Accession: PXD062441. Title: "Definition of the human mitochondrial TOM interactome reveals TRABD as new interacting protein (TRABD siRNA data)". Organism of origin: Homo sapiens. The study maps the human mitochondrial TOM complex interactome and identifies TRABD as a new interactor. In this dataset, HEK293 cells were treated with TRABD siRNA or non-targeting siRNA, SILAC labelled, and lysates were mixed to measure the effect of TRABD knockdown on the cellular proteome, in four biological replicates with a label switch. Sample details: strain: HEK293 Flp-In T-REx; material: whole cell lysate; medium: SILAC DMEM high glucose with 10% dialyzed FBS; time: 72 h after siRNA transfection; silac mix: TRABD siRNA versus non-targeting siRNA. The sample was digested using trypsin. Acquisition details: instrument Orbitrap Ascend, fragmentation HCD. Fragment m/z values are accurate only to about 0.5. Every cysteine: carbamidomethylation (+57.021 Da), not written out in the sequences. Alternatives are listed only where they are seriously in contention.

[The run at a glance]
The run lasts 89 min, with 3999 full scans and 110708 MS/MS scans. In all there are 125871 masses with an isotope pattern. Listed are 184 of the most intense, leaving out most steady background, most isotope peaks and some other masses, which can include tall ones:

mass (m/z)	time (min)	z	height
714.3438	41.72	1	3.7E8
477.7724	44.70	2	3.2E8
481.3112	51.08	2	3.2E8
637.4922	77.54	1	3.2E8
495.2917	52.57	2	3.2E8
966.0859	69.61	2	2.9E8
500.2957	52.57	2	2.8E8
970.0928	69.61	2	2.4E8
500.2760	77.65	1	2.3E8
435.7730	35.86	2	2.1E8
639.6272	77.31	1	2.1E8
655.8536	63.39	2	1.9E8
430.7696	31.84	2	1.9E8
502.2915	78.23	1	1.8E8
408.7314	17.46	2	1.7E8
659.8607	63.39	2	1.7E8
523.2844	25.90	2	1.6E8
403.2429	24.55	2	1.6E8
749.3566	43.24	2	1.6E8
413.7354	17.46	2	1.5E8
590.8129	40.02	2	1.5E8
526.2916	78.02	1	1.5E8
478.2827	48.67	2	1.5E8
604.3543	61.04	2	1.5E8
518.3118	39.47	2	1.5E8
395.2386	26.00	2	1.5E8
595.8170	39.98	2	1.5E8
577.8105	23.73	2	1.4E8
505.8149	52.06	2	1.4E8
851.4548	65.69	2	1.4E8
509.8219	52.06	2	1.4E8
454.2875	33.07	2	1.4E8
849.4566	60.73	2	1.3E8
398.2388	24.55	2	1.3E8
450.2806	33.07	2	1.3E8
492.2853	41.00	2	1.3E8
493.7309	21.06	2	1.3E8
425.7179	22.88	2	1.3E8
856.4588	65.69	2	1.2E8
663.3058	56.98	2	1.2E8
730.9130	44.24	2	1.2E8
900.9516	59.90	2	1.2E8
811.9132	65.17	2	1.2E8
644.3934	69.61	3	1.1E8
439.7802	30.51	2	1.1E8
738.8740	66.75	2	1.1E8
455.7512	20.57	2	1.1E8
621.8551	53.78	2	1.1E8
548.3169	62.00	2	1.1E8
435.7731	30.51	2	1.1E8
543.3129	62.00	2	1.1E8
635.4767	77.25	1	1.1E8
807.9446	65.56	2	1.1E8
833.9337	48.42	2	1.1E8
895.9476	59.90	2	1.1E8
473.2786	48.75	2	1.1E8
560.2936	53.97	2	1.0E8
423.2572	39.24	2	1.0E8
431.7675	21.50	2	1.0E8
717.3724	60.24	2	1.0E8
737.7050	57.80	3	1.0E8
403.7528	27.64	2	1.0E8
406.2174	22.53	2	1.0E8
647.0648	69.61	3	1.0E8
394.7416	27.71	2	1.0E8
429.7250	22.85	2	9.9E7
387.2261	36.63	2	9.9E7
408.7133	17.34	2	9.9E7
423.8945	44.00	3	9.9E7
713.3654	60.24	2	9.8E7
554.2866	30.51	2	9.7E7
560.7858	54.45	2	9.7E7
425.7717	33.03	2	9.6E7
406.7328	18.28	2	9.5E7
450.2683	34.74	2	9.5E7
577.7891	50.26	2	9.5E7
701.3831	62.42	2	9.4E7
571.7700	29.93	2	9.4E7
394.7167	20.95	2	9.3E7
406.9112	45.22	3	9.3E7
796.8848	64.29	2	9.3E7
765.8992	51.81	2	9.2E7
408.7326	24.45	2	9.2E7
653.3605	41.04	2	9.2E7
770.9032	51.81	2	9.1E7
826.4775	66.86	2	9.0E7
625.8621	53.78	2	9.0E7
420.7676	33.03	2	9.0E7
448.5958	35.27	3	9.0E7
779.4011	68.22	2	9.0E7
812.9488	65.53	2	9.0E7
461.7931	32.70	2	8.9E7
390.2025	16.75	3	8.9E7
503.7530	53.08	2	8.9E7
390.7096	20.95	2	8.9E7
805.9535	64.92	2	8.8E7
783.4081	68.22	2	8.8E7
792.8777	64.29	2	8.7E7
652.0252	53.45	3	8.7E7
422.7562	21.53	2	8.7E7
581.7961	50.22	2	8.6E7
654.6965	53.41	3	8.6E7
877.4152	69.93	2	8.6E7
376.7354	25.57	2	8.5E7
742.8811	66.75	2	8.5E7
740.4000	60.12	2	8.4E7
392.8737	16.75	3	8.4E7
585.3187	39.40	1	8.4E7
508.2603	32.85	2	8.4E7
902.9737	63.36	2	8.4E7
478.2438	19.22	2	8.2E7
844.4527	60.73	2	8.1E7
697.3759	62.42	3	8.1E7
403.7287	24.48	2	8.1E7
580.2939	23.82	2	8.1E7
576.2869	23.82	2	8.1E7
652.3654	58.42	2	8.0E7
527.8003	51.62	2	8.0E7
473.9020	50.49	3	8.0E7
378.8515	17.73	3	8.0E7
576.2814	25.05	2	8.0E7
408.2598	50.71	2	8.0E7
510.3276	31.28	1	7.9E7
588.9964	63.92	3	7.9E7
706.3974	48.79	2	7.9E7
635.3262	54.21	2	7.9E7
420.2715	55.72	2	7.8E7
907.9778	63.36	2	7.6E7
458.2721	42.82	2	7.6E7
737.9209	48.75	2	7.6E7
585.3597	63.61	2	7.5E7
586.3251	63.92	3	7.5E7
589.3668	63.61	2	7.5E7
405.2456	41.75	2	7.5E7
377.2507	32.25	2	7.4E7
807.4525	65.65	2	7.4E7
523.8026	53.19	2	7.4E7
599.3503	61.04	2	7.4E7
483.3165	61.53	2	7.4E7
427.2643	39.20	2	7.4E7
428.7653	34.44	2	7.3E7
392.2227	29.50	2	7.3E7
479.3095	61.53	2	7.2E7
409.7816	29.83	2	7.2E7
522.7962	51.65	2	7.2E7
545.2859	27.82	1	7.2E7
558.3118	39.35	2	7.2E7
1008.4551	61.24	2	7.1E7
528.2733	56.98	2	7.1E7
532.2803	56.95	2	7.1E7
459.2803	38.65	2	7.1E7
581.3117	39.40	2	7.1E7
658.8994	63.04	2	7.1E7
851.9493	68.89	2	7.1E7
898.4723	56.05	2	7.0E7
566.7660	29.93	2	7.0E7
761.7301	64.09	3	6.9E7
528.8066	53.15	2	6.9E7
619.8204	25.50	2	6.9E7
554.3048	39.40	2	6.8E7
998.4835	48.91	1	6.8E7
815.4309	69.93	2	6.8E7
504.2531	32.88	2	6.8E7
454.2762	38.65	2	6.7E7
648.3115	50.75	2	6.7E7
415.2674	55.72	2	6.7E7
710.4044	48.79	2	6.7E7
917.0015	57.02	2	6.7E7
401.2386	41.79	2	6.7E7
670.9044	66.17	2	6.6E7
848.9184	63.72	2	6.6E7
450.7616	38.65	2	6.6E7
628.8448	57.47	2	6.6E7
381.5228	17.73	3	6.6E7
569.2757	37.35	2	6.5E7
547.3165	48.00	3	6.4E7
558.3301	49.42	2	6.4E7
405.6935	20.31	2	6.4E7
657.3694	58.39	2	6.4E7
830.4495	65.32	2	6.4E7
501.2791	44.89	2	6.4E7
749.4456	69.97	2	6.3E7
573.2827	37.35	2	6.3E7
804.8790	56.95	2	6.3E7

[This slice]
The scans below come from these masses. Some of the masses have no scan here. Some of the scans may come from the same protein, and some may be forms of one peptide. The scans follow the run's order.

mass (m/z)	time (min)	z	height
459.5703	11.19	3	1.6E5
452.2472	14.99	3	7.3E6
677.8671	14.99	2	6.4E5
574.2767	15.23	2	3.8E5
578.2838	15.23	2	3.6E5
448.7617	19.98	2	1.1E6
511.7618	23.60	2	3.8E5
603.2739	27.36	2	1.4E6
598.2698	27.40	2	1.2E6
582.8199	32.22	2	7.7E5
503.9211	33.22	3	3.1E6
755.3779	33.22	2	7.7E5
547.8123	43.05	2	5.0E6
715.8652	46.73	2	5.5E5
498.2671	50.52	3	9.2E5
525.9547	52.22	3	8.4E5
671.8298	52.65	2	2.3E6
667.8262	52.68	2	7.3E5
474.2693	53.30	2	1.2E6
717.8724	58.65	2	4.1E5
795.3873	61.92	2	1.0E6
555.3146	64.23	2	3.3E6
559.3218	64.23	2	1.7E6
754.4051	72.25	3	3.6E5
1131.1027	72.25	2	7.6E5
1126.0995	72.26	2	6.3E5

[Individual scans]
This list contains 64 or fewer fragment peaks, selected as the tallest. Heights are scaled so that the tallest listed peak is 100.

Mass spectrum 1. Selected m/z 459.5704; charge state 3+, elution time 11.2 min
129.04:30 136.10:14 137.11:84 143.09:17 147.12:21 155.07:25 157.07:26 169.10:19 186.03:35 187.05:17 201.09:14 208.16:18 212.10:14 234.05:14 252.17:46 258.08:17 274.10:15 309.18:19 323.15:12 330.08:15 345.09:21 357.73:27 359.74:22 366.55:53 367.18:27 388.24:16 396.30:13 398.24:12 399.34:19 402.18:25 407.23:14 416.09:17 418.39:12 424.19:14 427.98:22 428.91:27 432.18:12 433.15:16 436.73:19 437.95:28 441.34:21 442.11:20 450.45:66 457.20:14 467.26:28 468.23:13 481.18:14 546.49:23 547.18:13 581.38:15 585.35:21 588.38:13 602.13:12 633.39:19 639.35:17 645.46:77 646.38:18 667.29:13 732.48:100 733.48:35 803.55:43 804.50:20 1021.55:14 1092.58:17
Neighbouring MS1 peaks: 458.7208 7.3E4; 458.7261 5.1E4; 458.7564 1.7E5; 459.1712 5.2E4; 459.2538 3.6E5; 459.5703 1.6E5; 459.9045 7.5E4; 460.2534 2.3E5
Peptide: VGQADDSTK(+8.01)PTNK(+8.01)
How sure: 0.99
Fragment assignments: y1 = 155.07 | y3++ = 186.03 | y4 = 467.26 | y7++ = 396.30 | y9 = 1021.55 | y10 = 1092.58 | y10++ = 547.18 | y12++ = 639.35 | b2 = 157.07 | y1-H2O = 137.11 | y2-NH3 = 252.17 | y5-H2O = 585.35 | a2 = 129.04

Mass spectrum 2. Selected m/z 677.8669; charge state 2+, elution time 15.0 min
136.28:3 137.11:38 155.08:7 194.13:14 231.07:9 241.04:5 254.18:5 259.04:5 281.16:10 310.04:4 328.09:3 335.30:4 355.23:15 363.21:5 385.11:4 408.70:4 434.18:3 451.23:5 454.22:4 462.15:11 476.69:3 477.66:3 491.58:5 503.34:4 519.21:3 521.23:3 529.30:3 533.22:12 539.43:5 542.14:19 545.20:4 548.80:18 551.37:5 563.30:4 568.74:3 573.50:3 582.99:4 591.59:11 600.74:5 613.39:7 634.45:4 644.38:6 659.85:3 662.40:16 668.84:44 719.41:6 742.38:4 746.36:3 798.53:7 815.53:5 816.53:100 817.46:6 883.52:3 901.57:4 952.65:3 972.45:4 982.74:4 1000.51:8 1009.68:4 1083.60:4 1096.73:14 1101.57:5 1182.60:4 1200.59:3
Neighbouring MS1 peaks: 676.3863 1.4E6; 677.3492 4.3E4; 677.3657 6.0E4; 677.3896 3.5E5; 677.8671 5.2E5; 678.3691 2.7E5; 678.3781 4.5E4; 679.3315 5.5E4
Peptide: EESGK(+8.01)PGAHVTVK(+8.01)
How sure: 0.99
Fragment assignments: y1 = 155.08 | y2 = 254.18 | y3 = 355.23 | y4 = 454.22 | y6 = 662.40 | y7 = 719.41 | y8 = 816.53 | y8++ = 408.70 | y9 = 952.65 | y10 = 1009.68 | y11 = 1096.73 | y11++ = 548.80 | y12++ = 613.39 | b2 = 259.04 | b10 = 1000.51 | b11 = 1101.57 | b12 = 1200.59 | y1-H2O = 137.11 | y6-H2O = 644.38 | y8-H2O = 798.53 | b2-H2O = 241.04 | b3-H2O = 328.09 | b4-H2O = 385.11 | b5-H2O = 521.23 | b8-H2O = 746.36 | b11-H2O = 1083.60 | b12-H2O = 1182.60 | a2 = 231.07 | a10 = 972.45 | prec-H2O++ = 668.84 | y8 13C = 817.46

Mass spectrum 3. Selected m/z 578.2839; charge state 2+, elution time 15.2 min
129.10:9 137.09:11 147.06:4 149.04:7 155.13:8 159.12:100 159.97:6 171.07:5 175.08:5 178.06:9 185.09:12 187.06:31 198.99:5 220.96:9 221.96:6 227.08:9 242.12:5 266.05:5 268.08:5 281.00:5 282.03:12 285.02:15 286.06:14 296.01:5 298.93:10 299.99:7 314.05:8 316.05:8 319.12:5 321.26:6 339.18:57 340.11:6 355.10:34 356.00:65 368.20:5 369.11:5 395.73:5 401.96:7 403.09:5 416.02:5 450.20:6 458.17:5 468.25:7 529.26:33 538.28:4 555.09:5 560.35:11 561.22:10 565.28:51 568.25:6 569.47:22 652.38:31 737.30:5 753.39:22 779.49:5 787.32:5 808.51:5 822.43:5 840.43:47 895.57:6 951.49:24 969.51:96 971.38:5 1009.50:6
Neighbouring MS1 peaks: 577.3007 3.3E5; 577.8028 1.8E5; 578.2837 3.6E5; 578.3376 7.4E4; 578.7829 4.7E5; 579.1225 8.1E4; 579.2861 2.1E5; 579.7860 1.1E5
Peptide: SVESTSPEPSK(+8.01)
How sure: 0.99
Fragment assignments: y1 = 155.13 | y2 = 242.12 | y3 = 339.18 | y4 = 468.25 | y5 = 565.28 | y6 = 652.38 | y7 = 753.39 | y8 = 840.43 | y9 = 969.51 | b2 = 187.06 | b3 = 316.05 | y1-H2O = 137.09 | y3-H2O = 321.26 | y4-H2O = 450.20 | y8-H2O = 822.43 | y9-H2O = 951.49 | a2 = 159.12 | prec-H2O++ = 569.47

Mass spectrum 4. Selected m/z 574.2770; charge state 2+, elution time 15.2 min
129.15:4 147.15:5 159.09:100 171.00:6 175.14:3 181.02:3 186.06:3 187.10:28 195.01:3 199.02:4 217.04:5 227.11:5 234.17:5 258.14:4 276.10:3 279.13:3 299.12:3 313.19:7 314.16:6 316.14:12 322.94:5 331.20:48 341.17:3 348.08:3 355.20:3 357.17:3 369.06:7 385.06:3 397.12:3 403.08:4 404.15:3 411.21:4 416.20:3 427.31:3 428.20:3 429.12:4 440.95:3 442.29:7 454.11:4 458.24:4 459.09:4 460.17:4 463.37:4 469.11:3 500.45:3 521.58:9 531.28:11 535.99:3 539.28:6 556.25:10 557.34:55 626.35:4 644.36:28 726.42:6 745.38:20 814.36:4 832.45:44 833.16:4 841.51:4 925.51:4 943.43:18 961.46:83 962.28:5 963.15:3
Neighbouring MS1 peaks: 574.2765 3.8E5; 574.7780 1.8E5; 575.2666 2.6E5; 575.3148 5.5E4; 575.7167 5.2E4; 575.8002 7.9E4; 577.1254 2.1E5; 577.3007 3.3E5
Relative to scan 3, this peptide measures about 8.01 Da lighter. Recurring here: scan 3's b2 and b3. Shifted by that mass: that scan's y1 to 147.15, y2 to 234.17, y3 to 331.20, y5 to 557.34, y6 to 644.36.
Peptide: SVESTSPEPSK
How sure: 0.99
Fragment assignments: y1 = 147.15 | y2 = 234.17 | y3 = 331.20 | y5 = 557.34 | y5++ = 279.13 | y6 = 644.36 | y7 = 745.38 | y8 = 832.45 | y9 = 961.46 | b2 = 187.10 | b3 = 316.14 | y1-H2O = 129.15 | y3-H2O = 313.19 | y4-H2O = 442.29 | y5-H2O = 539.28 | y6-H2O = 626.35 | y8-H2O = 814.36 | y9-H2O = 943.43 | a2 = 159.09 | y9 13C = 962.28

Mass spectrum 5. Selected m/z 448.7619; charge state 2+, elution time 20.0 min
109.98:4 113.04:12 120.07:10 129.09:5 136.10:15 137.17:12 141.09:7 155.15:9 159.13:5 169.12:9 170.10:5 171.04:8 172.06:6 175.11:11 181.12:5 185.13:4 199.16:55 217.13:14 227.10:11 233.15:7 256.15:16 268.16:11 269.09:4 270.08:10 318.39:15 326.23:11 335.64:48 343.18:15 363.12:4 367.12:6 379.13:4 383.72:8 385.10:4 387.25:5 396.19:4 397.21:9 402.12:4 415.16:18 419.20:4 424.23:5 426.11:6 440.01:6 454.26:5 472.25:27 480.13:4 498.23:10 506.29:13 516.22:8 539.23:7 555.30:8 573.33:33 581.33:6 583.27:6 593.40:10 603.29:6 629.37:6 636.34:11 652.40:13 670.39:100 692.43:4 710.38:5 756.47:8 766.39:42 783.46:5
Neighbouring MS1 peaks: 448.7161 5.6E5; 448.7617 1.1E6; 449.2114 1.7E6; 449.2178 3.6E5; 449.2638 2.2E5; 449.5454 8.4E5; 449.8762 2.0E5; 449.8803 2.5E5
Peptide: ILPTSETK(+8.01)
How sure: 0.99
Fragment assignments: y1 = 155.15 | y2 = 256.15 | y3 = 385.10 | y4 = 472.25 | y5 = 573.33 | y6 = 670.39 | y6++ = 335.64 | y7 = 783.46 | b2 = 227.10 | y3-H2O = 367.12 | y4-H2O = 454.26 | y5-H2O = 555.30 | y7-NH3 = 766.39 | a2 = 199.16

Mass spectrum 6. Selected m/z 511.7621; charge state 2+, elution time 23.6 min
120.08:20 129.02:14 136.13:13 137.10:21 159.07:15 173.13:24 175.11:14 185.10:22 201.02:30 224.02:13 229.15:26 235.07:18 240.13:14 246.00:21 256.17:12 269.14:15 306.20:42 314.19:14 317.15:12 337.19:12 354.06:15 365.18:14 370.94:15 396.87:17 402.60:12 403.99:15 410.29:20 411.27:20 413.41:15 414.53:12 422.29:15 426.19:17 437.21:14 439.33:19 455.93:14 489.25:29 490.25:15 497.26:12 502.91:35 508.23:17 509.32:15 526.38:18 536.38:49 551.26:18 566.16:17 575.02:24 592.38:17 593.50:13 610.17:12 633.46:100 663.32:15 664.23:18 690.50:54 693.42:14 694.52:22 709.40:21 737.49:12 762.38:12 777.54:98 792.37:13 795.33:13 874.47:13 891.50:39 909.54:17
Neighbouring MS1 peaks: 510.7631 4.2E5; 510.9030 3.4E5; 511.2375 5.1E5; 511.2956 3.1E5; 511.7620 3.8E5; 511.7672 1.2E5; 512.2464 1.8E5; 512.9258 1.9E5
Peptide: MNSGPPGLGGK(+8.01)
How sure: 0.99
Fragment assignments: y3 = 269.14 | y5 = 439.33 | y6 = 536.38 | y7 = 633.46 | y8 = 690.50 | y9 = 777.54 | y10 = 891.50 | b2 = 246.00 | y5-NH3 = 422.29 | y10-NH3 = 874.47 | b2-NH3 = 229.15 | prec-H2O++ = 502.91

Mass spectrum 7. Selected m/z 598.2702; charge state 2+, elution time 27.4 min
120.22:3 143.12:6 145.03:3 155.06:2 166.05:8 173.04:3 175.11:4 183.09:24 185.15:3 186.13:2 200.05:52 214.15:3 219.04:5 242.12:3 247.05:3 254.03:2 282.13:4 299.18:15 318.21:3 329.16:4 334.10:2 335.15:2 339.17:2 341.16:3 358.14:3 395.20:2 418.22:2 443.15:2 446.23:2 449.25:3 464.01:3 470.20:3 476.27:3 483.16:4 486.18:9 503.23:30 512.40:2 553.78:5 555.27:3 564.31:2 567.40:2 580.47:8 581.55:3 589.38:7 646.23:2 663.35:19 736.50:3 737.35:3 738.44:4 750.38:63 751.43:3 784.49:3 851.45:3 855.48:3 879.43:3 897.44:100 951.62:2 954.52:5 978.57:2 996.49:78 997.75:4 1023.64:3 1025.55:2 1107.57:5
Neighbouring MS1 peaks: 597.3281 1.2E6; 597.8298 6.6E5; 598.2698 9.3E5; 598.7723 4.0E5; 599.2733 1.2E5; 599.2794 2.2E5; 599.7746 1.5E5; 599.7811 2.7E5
Peptide: AQVFSCPACR
How sure: 0.99
Fragment assignments: y1 = 175.11 | y2 = 335.15 | y4 = 503.23 | y5 = 663.35 | y6 = 750.38 | y7 = 897.44 | y7++ = 449.25 | y8 = 996.49 | b2 = 200.05 | b3 = 299.18 | b4 = 446.23 | y2-NH3 = 318.21 | y4-NH3 = 486.18 | y5-NH3 = 646.23 | y7-H2O = 879.43 | y9-NH3 = 1107.57 | b2-NH3 = 183.09 | b3-NH3 = 282.13 | a4 = 418.22 | imm(F) = 120.22 | y6 13C = 751.43

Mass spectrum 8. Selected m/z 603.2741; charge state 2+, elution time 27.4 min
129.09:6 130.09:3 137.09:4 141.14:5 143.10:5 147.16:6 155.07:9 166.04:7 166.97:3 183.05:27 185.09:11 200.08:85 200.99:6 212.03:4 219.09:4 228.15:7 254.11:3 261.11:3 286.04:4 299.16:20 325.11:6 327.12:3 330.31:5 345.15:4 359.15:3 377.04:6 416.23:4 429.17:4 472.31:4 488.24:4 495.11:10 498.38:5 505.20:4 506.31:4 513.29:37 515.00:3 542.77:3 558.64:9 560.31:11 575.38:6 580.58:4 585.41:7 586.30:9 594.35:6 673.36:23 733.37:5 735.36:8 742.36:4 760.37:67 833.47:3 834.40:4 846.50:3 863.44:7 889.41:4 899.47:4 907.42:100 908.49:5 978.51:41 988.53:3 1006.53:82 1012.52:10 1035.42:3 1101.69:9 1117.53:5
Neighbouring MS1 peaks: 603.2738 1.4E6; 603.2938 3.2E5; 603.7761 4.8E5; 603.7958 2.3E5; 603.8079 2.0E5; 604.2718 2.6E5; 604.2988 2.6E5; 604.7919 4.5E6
Relative to scan 7, this peptide measures about 10.01 Da heavier. Shared peaks include scan 7's b2 and b3. Moved by the same mass: that scan's y1 to 185.09, y2 to 345.15, y4 to 513.29, y5 to 673.36, y6 to 760.37.
Peptide: AQVFSCPACR(+10.01)
How sure: 0.99
Fragment assignments: y1 = 185.09 | y2 = 345.15 | y3 = 416.23 | y4 = 513.29 | y5 = 673.36 | y6 = 760.37 | y7 = 907.42 | y8 = 1006.53 | b2 = 200.08 | b3 = 299.16 | y2-H2O = 327.12 | y6-H2O = 742.36 | y7-H2O = 889.41 | y8-H2O = 988.53 | y9-NH3 = 1117.53 | b2-NH3 = 183.05 | b4-NH3 = 429.17 | a8 = 833.47 | prec-H2O++ = 594.35 | y7 13C = 908.49

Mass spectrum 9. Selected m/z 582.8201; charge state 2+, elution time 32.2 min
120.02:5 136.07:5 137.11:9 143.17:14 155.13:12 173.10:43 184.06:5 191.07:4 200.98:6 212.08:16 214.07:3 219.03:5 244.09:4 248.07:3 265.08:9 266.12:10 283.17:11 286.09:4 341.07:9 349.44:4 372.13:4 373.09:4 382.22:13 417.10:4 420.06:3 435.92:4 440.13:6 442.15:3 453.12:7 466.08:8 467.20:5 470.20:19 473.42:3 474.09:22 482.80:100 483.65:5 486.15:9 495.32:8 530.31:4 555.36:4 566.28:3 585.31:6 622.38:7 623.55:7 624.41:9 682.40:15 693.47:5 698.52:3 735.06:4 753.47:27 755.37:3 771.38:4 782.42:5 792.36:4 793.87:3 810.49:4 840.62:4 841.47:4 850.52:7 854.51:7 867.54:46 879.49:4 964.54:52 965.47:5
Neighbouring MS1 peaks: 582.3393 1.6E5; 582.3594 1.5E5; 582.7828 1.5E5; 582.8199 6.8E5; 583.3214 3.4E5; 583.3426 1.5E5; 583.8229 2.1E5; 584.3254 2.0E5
Peptide: SLPNEEIVQK(+8.01)
How sure: 0.99
Fragment assignments: y1 = 155.13 | y2 = 283.17 | y3 = 382.22 | y4 = 495.32 | y5 = 624.41 | y6 = 753.47 | y7 = 867.54 | y8 = 964.54 | y8++ = 482.80 | y1-H2O = 137.11 | y2-NH3 = 266.12 | y7-NH3 = 850.52 | a2 = 173.10 | a7 = 755.37 | a8 = 854.51 | y8 13C = 965.47

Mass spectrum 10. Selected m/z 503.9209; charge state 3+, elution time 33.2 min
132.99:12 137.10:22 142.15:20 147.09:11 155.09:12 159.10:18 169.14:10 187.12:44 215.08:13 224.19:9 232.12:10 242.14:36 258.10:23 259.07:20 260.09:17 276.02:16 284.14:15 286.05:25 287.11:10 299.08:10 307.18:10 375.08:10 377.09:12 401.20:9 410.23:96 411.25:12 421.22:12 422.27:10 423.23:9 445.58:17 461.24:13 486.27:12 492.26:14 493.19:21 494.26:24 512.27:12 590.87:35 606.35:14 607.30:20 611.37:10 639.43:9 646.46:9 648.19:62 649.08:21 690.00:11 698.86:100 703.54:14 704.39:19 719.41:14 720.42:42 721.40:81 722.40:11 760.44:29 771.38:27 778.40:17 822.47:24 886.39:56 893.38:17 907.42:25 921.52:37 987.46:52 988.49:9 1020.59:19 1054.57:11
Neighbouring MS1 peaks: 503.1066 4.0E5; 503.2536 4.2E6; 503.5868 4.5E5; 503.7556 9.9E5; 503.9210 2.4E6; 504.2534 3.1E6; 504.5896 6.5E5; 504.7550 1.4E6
Peptide: LTDCVVMR(+10.01)DPASK(+8.01)
How sure: 0.99
Fragment assignments: y1 = 155.09 | y2 = 242.14 | y4 = 410.23 | y7 = 822.47 | y8 = 921.52 | y8++ = 461.24 | y9 = 1020.59 | y10++ = 590.87 | y11++ = 648.19 | y12++ = 698.86 | b2 = 215.08 | b8++ = 493.19 | y1-H2O = 137.10 | y2-H2O = 224.19 | a2 = 187.12 | y4 13C = 411.25

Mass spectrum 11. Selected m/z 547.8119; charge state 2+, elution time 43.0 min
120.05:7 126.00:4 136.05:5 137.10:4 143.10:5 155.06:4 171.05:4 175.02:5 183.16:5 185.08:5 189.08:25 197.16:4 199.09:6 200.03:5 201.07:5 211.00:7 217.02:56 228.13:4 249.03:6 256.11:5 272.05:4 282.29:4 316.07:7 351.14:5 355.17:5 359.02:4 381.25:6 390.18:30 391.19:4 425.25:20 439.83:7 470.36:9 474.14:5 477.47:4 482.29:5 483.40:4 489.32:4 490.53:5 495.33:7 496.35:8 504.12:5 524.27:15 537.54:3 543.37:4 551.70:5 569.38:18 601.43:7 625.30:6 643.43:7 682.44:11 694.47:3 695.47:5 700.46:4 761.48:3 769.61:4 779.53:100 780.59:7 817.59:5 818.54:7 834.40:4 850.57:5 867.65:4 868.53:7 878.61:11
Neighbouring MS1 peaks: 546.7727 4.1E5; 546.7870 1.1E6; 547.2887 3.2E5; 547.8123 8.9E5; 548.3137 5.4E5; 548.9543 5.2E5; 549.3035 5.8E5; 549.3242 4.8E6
Peptide: SEVPLVDVTK(+8.01)
How sure: 0.99
Fragment assignments: y1 = 155.06 | y2 = 256.11 | y3 = 355.17 | y4 = 470.36 | y5 = 569.38 | y6 = 682.44 | y7 = 779.53 | y7++ = 390.18 | y8 = 878.61 | b2 = 217.02 | b3 = 316.07 | b6 = 625.30 | y7-H2O = 761.48 | b2-H2O = 199.09 | a2 = 189.08 | y7 13C = 780.59

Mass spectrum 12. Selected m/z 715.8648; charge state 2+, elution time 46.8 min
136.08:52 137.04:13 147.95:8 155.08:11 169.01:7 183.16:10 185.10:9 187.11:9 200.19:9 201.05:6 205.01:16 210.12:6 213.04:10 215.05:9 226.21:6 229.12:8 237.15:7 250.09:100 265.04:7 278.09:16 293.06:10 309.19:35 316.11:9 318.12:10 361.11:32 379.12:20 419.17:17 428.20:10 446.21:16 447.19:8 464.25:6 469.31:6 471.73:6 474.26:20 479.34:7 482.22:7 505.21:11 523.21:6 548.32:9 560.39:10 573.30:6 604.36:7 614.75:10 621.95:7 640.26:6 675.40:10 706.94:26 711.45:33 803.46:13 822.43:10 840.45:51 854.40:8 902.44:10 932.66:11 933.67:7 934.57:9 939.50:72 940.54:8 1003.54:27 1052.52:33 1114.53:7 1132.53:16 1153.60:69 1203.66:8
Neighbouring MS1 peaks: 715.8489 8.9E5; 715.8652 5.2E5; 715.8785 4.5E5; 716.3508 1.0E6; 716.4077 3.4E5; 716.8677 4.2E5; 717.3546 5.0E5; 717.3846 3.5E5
Peptide: QVAEAYEVLSDAK(+8.01)
How sure: 0.98
Fragment assignments: y1 = 155.08 | y2 = 226.21 | y6 = 640.26 | y8 = 932.66 | y10 = 1132.53 | y11 = 1203.66 | y5-H2O = 523.21 | y10-H2O = 1114.53 | b2-H2O = 210.12 | b5-NH3 = 482.22 | a2 = 200.19 | y4 or b4 = 428.20 | y9 or b9 = 1003.54 | prec-H2O++ = 706.94 | imm(Y) = 136.08 | y8 13C = 933.67

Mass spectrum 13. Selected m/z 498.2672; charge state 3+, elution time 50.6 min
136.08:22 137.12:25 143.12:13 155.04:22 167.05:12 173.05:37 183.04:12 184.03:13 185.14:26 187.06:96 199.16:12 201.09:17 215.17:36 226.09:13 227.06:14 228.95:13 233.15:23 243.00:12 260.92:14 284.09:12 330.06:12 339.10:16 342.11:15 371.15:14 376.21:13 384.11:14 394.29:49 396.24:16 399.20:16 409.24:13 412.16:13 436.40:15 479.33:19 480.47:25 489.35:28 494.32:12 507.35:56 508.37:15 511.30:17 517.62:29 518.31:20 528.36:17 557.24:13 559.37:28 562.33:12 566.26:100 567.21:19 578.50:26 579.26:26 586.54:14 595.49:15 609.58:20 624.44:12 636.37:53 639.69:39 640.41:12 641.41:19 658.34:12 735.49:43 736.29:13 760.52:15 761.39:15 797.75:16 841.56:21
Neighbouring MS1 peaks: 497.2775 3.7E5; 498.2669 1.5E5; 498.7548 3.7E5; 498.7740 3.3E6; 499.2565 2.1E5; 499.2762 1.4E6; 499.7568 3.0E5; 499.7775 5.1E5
Peptide: TLFPGTDHIDQLK(+8.01)
How sure: 0.99
Fragment assignments: y1 = 155.04 | y3 = 396.24 | y4 = 511.30 | y5 = 624.44 | y8++ = 489.35 | y10++ = 566.26 | y11++ = 639.69 | b2 = 215.17 | y1-H2O = 137.12 | y4-NH3 = 494.32 | a2 = 187.06

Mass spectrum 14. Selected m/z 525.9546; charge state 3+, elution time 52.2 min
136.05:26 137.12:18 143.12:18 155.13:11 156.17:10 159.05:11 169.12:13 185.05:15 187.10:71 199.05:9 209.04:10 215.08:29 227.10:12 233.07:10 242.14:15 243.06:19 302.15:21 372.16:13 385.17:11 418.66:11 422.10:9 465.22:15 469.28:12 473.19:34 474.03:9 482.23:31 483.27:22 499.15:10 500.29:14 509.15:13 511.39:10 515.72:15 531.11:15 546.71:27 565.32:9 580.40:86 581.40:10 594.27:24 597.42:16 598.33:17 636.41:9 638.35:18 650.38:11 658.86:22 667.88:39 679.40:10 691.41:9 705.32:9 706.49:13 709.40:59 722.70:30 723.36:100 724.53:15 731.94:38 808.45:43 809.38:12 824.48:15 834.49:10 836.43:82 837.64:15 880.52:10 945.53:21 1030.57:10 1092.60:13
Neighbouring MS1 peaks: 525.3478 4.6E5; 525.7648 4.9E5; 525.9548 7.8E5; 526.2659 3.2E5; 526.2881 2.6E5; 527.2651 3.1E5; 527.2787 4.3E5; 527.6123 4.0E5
Peptide: IQELFHVEPGLQR(+10.01)
How sure: 0.99
Fragment assignments: y1 = 185.05 | y4 = 483.27 | y5 = 580.40 | y6 = 709.40 | y7 = 808.45 | y8 = 945.53 | y8++ = 473.19 | y9 = 1092.60 | y9++ = 546.71 | y11++ = 667.88 | y12++ = 731.94 | b2 = 242.14 | b6++ = 385.17 | y6-H2O = 691.41 | y5 13C = 581.40 | y7 13C = 809.38

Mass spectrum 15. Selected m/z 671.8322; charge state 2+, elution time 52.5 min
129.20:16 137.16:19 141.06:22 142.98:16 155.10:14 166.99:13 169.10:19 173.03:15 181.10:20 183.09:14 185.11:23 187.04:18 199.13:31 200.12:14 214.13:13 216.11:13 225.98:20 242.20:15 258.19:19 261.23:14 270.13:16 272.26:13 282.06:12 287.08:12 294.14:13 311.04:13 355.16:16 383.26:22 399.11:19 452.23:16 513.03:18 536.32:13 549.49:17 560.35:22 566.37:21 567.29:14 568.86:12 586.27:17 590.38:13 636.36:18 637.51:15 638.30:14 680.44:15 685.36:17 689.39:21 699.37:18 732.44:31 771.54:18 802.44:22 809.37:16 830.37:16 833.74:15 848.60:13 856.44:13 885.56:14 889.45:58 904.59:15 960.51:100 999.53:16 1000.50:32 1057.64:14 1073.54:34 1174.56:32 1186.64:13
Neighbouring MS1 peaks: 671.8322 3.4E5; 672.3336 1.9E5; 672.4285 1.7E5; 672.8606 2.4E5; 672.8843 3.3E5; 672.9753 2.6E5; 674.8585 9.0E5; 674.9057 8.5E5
Peptide: APTLASLENCMK(+8.01)
How sure: 0.99
Fragment assignments: y1 = 155.10 | y4 = 560.35 | y5 = 689.39 | y6 = 802.44 | y7 = 889.45 | y8 = 960.51 | y9 = 1073.54 | y10 = 1174.56 | b2 = 169.10 | b3 = 270.13 | b4 = 383.26 | b10 = 1057.64 | y1-H2O = 137.16 | a2 = 141.06 | a3 = 242.20 | y11++ or b7-H2O = 636.36

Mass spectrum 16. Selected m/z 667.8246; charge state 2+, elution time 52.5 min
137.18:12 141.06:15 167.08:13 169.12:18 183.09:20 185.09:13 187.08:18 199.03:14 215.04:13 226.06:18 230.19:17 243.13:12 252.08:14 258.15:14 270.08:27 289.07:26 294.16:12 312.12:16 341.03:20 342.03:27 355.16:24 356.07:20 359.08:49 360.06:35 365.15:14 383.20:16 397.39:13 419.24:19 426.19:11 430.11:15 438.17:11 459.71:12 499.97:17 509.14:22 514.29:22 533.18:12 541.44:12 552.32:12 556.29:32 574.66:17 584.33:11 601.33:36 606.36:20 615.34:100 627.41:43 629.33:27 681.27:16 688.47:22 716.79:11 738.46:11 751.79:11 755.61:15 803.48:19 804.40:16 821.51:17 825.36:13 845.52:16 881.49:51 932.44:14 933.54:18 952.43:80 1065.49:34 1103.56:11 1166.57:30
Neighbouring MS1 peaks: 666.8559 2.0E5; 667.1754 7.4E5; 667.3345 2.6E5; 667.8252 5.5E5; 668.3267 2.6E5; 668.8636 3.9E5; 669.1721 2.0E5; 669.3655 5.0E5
Relative to scan 15, the neutral mass is about 8.02 Da lighter. Shared peaks include scan 15's b2, b3 and b4. Shifted by that mass: scan 15's y4 to 552.32, y5 to 681.27, y7 to 881.49, y8 to 952.43, y9 to 1065.49.
Peptide: APTLASLENCMK
How sure: 0.99
Fragment assignments: y3 = 438.17 | y4 = 552.32 | y5 = 681.27 | y7 = 881.49 | y8 = 952.43 | y9 = 1065.49 | y10 = 1166.57 | b2 = 169.12 | b3 = 270.08 | b4 = 383.20 | b6 = 541.44 | b3-H2O = 252.08 | b4-H2O = 365.15 | a2 = 141.06 | a4 = 355.16 | a5 = 426.19

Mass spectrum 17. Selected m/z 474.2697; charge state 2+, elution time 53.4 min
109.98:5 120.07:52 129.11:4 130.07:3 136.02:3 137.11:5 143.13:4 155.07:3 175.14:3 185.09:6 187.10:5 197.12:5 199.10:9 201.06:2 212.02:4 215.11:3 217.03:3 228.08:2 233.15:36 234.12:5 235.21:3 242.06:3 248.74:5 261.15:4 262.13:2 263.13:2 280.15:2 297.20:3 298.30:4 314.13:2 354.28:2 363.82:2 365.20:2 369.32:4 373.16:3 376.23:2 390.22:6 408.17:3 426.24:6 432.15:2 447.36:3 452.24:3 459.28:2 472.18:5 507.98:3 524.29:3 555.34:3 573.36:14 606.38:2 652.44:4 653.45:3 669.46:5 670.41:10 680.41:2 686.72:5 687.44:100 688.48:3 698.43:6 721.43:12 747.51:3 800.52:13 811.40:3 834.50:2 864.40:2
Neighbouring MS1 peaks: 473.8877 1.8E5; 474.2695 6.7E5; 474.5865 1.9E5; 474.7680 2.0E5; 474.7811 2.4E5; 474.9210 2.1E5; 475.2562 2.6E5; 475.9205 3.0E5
Peptide: FINFQLR(+10.01)
How sure: 0.99
Fragment assignments: y1 = 185.09 | y2 = 298.30 | y3 = 426.24 | y4 = 573.36 | y5 = 687.44 | y6 = 800.52 | b2 = 261.15 | y5-NH3 = 670.41 | a2 = 233.15 | y5 13C = 688.48

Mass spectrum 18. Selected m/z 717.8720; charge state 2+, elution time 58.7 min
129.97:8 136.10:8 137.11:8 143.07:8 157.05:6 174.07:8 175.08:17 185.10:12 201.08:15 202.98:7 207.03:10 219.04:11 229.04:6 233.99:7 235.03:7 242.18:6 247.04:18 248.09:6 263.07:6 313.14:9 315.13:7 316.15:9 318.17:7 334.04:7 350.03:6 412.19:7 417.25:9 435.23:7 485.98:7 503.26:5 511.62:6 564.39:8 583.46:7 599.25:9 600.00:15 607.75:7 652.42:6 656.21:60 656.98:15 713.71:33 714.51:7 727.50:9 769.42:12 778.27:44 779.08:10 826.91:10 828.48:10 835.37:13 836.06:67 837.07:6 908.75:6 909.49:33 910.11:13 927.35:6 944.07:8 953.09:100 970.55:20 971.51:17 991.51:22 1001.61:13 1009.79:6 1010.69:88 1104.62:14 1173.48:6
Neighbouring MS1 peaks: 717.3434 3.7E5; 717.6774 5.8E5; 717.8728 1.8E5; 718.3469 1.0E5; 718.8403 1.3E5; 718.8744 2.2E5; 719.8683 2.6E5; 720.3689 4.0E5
Peptide: TTQIYTYFVYK(+8.01)
How sure: 0.90
Fragment assignments: y2 = 318.17 | y3 = 417.25 | y4 = 564.39 | y5 = 727.50 | y6 = 828.48 | y7 = 991.51 | y8 = 1104.62 | b2 = 202.98 | y1-H2O = 137.11 | b2-H2O = 185.10 | b3-H2O = 313.14 | b8-NH3 = 1001.61 | a2 = 175.08 | imm(Y) = 136.10

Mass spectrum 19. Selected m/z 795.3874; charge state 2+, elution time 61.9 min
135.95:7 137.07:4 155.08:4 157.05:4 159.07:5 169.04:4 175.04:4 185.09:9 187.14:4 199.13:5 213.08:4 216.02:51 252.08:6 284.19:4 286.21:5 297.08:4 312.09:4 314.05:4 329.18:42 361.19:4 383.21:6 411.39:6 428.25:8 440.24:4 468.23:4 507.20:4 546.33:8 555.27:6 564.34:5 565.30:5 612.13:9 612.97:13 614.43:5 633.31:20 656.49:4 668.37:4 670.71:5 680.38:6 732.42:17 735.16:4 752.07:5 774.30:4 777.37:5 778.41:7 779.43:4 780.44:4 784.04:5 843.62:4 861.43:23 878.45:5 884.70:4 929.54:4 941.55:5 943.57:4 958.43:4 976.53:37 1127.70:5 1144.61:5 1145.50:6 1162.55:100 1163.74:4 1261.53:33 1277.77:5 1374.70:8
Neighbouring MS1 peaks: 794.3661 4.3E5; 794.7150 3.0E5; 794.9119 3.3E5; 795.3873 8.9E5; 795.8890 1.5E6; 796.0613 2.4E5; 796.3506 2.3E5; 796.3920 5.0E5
Peptide: TNLVWDEVSGQWR
How sure: 0.99
Fragment assignments: y1 = 175.04 | y2 = 361.19 | y4 = 546.33 | y5 = 633.31 | y6 = 732.42 | y7 = 861.43 | y8 = 976.53 | y9 = 1162.55 | y10 = 1261.53 | y11 = 1374.70 | b2 = 216.02 | b3 = 329.18 | b4 = 428.25 | b5 = 614.43 | y1-H2O = 157.05 | y8-H2O = 958.43 | y9-H2O = 1144.61 | y9-NH3 = 1145.50 | b2-NH3 = 199.13 | b3-NH3 = 312.09 | b4-NH3 = 411.39 | imm(W) = 159.07 | y9 13C = 1163.74

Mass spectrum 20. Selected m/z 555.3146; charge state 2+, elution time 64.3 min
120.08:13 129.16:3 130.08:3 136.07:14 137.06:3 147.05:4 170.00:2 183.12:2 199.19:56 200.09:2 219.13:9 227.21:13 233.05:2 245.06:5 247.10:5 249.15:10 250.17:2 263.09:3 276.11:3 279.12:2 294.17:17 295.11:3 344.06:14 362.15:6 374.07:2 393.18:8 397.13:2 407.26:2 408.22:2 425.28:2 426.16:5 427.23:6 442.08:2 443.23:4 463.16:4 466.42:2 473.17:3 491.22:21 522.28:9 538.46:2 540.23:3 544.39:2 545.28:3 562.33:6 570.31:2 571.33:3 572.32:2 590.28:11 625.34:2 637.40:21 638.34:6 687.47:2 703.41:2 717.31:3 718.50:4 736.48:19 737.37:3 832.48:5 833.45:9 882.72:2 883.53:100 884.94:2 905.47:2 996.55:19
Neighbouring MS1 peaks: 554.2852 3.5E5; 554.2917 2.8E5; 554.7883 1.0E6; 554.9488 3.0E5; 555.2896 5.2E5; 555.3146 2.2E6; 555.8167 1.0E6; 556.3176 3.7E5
Peptide: IIFVDEVFK
How sure: 0.99
Fragment assignments: y1 = 147.05 | y2 = 294.17 | y3 = 393.18 | y4 = 522.28 | y5 = 637.40 | y6 = 736.48 | y7 = 883.53 | y8 = 996.55 | b2 = 227.21 | b6 = 717.31 | y1-H2O = 129.16 | y1-NH3 = 130.08 | y2-H2O = 276.11 | b5-H2O = 570.31 | a2 = 199.19 | imm(F) = 120.08 | y5 13C = 638.34 | y6 13C = 737.37

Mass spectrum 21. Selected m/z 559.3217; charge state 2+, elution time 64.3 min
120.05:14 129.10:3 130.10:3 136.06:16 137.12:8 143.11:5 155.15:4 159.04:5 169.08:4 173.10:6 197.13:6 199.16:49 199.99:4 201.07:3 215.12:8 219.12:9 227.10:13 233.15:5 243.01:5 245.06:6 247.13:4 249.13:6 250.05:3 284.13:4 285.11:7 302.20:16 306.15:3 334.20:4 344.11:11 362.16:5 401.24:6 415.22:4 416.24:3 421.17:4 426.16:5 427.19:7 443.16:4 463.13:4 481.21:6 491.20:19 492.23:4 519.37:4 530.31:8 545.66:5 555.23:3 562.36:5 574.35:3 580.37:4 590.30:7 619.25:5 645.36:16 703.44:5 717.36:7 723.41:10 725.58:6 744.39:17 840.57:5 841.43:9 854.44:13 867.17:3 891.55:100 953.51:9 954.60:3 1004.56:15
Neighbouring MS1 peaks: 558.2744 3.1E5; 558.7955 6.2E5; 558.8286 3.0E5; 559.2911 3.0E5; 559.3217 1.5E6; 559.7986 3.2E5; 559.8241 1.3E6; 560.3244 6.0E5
Compared with scan 20, this peptide measures about 8.01 Da heavier. Recurring here: scan 20's b2 and b6. Shifted by that mass: that scan's y1 to 155.15, y2 to 302.20, y3 to 401.24, y4 to 530.31, y5 to 645.36.
Peptide: IIFVDEVFK(+8.01)
How sure: 0.99
Fragment assignments: y1 = 155.15 | y2 = 302.20 | y3 = 401.24 | y4 = 530.31 | y5 = 645.36 | y6 = 744.39 | y7 = 891.55 | y8 = 1004.56 | b2 = 227.10 | b6 = 717.36 | y2-H2O = 284.13 | y2-NH3 = 285.11 | a2 = 199.16 | imm(F) = 120.05

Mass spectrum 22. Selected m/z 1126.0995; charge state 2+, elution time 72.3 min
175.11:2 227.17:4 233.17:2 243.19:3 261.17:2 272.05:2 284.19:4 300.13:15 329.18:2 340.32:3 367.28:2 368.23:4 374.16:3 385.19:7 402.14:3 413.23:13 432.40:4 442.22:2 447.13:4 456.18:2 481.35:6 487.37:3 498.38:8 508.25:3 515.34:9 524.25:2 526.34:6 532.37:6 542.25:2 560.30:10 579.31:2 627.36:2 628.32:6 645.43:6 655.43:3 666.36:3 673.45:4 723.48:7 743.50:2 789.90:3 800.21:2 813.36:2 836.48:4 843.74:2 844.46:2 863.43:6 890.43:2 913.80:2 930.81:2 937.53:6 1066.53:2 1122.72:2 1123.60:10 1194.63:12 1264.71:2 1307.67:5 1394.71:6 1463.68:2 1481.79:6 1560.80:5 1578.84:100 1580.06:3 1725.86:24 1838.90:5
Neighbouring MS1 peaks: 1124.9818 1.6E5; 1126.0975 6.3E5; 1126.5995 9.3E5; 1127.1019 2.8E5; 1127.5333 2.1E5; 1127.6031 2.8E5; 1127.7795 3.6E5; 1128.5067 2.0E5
Peptide: LGELLFPSSLAGETLGSFSGLR
How sure: 0.99
Fragment assignments: y1 = 175.11 | y4 = 432.40 | y5 = 579.31 | y6 = 666.36 | y7 = 723.48 | y8 = 836.48 | y9 = 937.53 | y10 = 1066.53 | y11 = 1123.60 | y12 = 1194.63 | y13 = 1307.67 | y14 = 1394.71 | y15 = 1481.79 | y16 = 1578.84 | y16++ = 789.90 | y17 = 1725.86 | y17++ = 863.43 | y18 = 1838.90 | b3 = 300.13 | b4 = 413.23 | b5 = 526.34 | b6 = 673.45 | y15-H2O = 1463.68 | y16-H2O = 1560.80 | b5-H2O = 508.25 | b6-H2O = 655.43 | a4 = 385.19 | a5 = 498.38 | a6 = 645.43

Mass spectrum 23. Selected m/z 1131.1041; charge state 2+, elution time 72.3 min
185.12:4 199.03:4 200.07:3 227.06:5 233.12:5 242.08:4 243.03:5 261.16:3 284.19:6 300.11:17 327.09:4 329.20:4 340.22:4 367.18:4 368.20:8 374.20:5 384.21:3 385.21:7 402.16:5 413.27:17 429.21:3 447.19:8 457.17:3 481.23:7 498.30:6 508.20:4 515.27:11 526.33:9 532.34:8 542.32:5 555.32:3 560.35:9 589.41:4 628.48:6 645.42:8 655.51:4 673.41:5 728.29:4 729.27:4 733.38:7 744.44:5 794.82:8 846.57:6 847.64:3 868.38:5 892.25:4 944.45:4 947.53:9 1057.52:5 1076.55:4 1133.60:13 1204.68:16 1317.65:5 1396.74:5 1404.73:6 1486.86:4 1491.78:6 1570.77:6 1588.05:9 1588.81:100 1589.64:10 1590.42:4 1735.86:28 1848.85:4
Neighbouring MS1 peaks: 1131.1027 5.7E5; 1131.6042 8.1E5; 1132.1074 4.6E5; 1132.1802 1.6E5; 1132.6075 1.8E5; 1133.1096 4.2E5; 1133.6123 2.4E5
Compared with scan 22, this peptide measures about 10.01 Da heavier. Shared peaks include scan 22's b3, b4, b5 and b6. Moved by the same mass: scan 22's y1 to 185.12, y5 to 589.41, y7 to 733.38, y8 to 846.57, y9 to 947.53.
Peptide: LGELLFPSSLAGETLGSFSGLR(+10.01)
How sure: 0.99
Fragment assignments: y1 = 185.12 | y5 = 589.41 | y7 = 733.38 | y8 = 846.57 | y9 = 947.53 | y10 = 1076.55 | y11 = 1133.60 | y12 = 1204.68 | y13 = 1317.65 | y14 = 1404.73 | y15 = 1491.78 | y16 = 1588.81 | y17 = 1735.86 | y17++ = 868.38 | y18 = 1848.85 | b3 = 300.11 | b4 = 413.27 | b5 = 526.33 | b6 = 673.41 | b9 = 944.45 | b10 = 1057.52 | y16-H2O = 1570.77 | b5-H2O = 508.20 | b6-H2O = 655.51 | a4 = 385.21 | a5 = 498.30 | a6 = 645.42 | y8 13C = 847.64 | y16 13C = 1589.64

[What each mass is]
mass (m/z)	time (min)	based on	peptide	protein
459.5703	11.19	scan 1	VGQADDSTK(+8.01)PTNK(+8.01)	NUP214
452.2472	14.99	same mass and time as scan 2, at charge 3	EESGK(+8.01)PGAHVTVK(+8.01)	HNRNPA2B1
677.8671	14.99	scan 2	EESGK(+8.01)PGAHVTVK(+8.01)	HNRNPA2B1
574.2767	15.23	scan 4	SVESTSPEPSK	SON
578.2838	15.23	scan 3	SVESTSPEPSK(+8.01)	SON
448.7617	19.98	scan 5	ILPTSETK(+8.01)	SON
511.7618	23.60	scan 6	MNSGPPGLGGK(+8.01)	RRS1
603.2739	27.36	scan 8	AQVFSCPACR(+10.01)	UHRF1 (or a close relative)
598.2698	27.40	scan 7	AQVFSCPACR	UHRF1 (or a close relative)
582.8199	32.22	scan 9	SLPNEEIVQK(+8.01)	SON
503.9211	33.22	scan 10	LTDCVVMR(+10.01)DPASK(+8.01)	HNRNPA2B1
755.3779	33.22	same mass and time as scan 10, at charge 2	LTDCVVMR(+10.01)DPASK(+8.01)	HNRNPA2B1
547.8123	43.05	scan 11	SEVPLVDVTK(+8.01)	MYO1B
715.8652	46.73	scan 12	QVAEAYEVLSDAK(+8.01)	DNAJB6 (or a close relative)
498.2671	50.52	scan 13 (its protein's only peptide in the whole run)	TLFPGTDHIDQLK(+8.01)	MAPK14 (rests on one peptide)
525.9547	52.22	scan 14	IQELFHVEPGLQR(+10.01)	UHRF1
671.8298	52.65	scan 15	APTLASLENCMK(+8.01)	SEC63
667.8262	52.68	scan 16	APTLASLENCMK	SEC63
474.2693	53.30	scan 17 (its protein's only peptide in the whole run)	FINFQLR(+10.01)	TRAM1 (rests on one peptide)
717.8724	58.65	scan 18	TTQIYTYFVYK(+8.01)	SEC63
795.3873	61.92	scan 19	TNLVWDEVSGQWR	RRS1
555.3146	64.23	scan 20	IIFVDEVFK	UHRF1
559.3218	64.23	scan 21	IIFVDEVFK(+8.01)	UHRF1
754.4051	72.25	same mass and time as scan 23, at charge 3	LGELLFPSSLAGETLGSFSGLR(+10.01)	NUP214
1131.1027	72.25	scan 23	LGELLFPSSLAGETLGSFSGLR(+10.01)	NUP214
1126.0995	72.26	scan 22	LGELLFPSSLAGETLGSFSGLR	NUP214

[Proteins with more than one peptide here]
- Scans 1, 22 and 23: 2 peptides of Nuclear pore complex protein Nup214 (NUP214, P35658). These scans cover residues 1317-1351 of its 2090 residues.
- Scans 2 and 10: 2 peptides of Heterogeneous nuclear ribonucleoproteins A2/B1 (HNRNPA2B1, P22626). These scans cover residues 47-59 and 100-112 of its 353 residues.
- Scans 3, 4, 5 and 9: 3 peptides of Protein SON (SON, P18583). These scans cover residues 55-64, 278-288 and 1566-1573 of its 2426 residues.
- Scans 6 and 19: 2 peptides of Ribosome biogenesis regulatory protein homolog (RRS1, Q15050). These scans cover residues 129-141 and 342-352 of its 365 residues.
- Scans 7, 8, 14, 20 and 21: 3 peptides of E3 ubiquitin-protein ligase UHRF1 (UHRF1, Q96T88). These scans cover residues 32-44, 271-279 and 754-763 of its 793 residues. 1 of the peptides could also come from a close relative.
- Scans 15, 16 and 18: 2 peptides of Translocation protein SEC63 homolog (SEC63, Q9UGP8). These scans cover residues 227-237 and 357-368 of its 760 residues.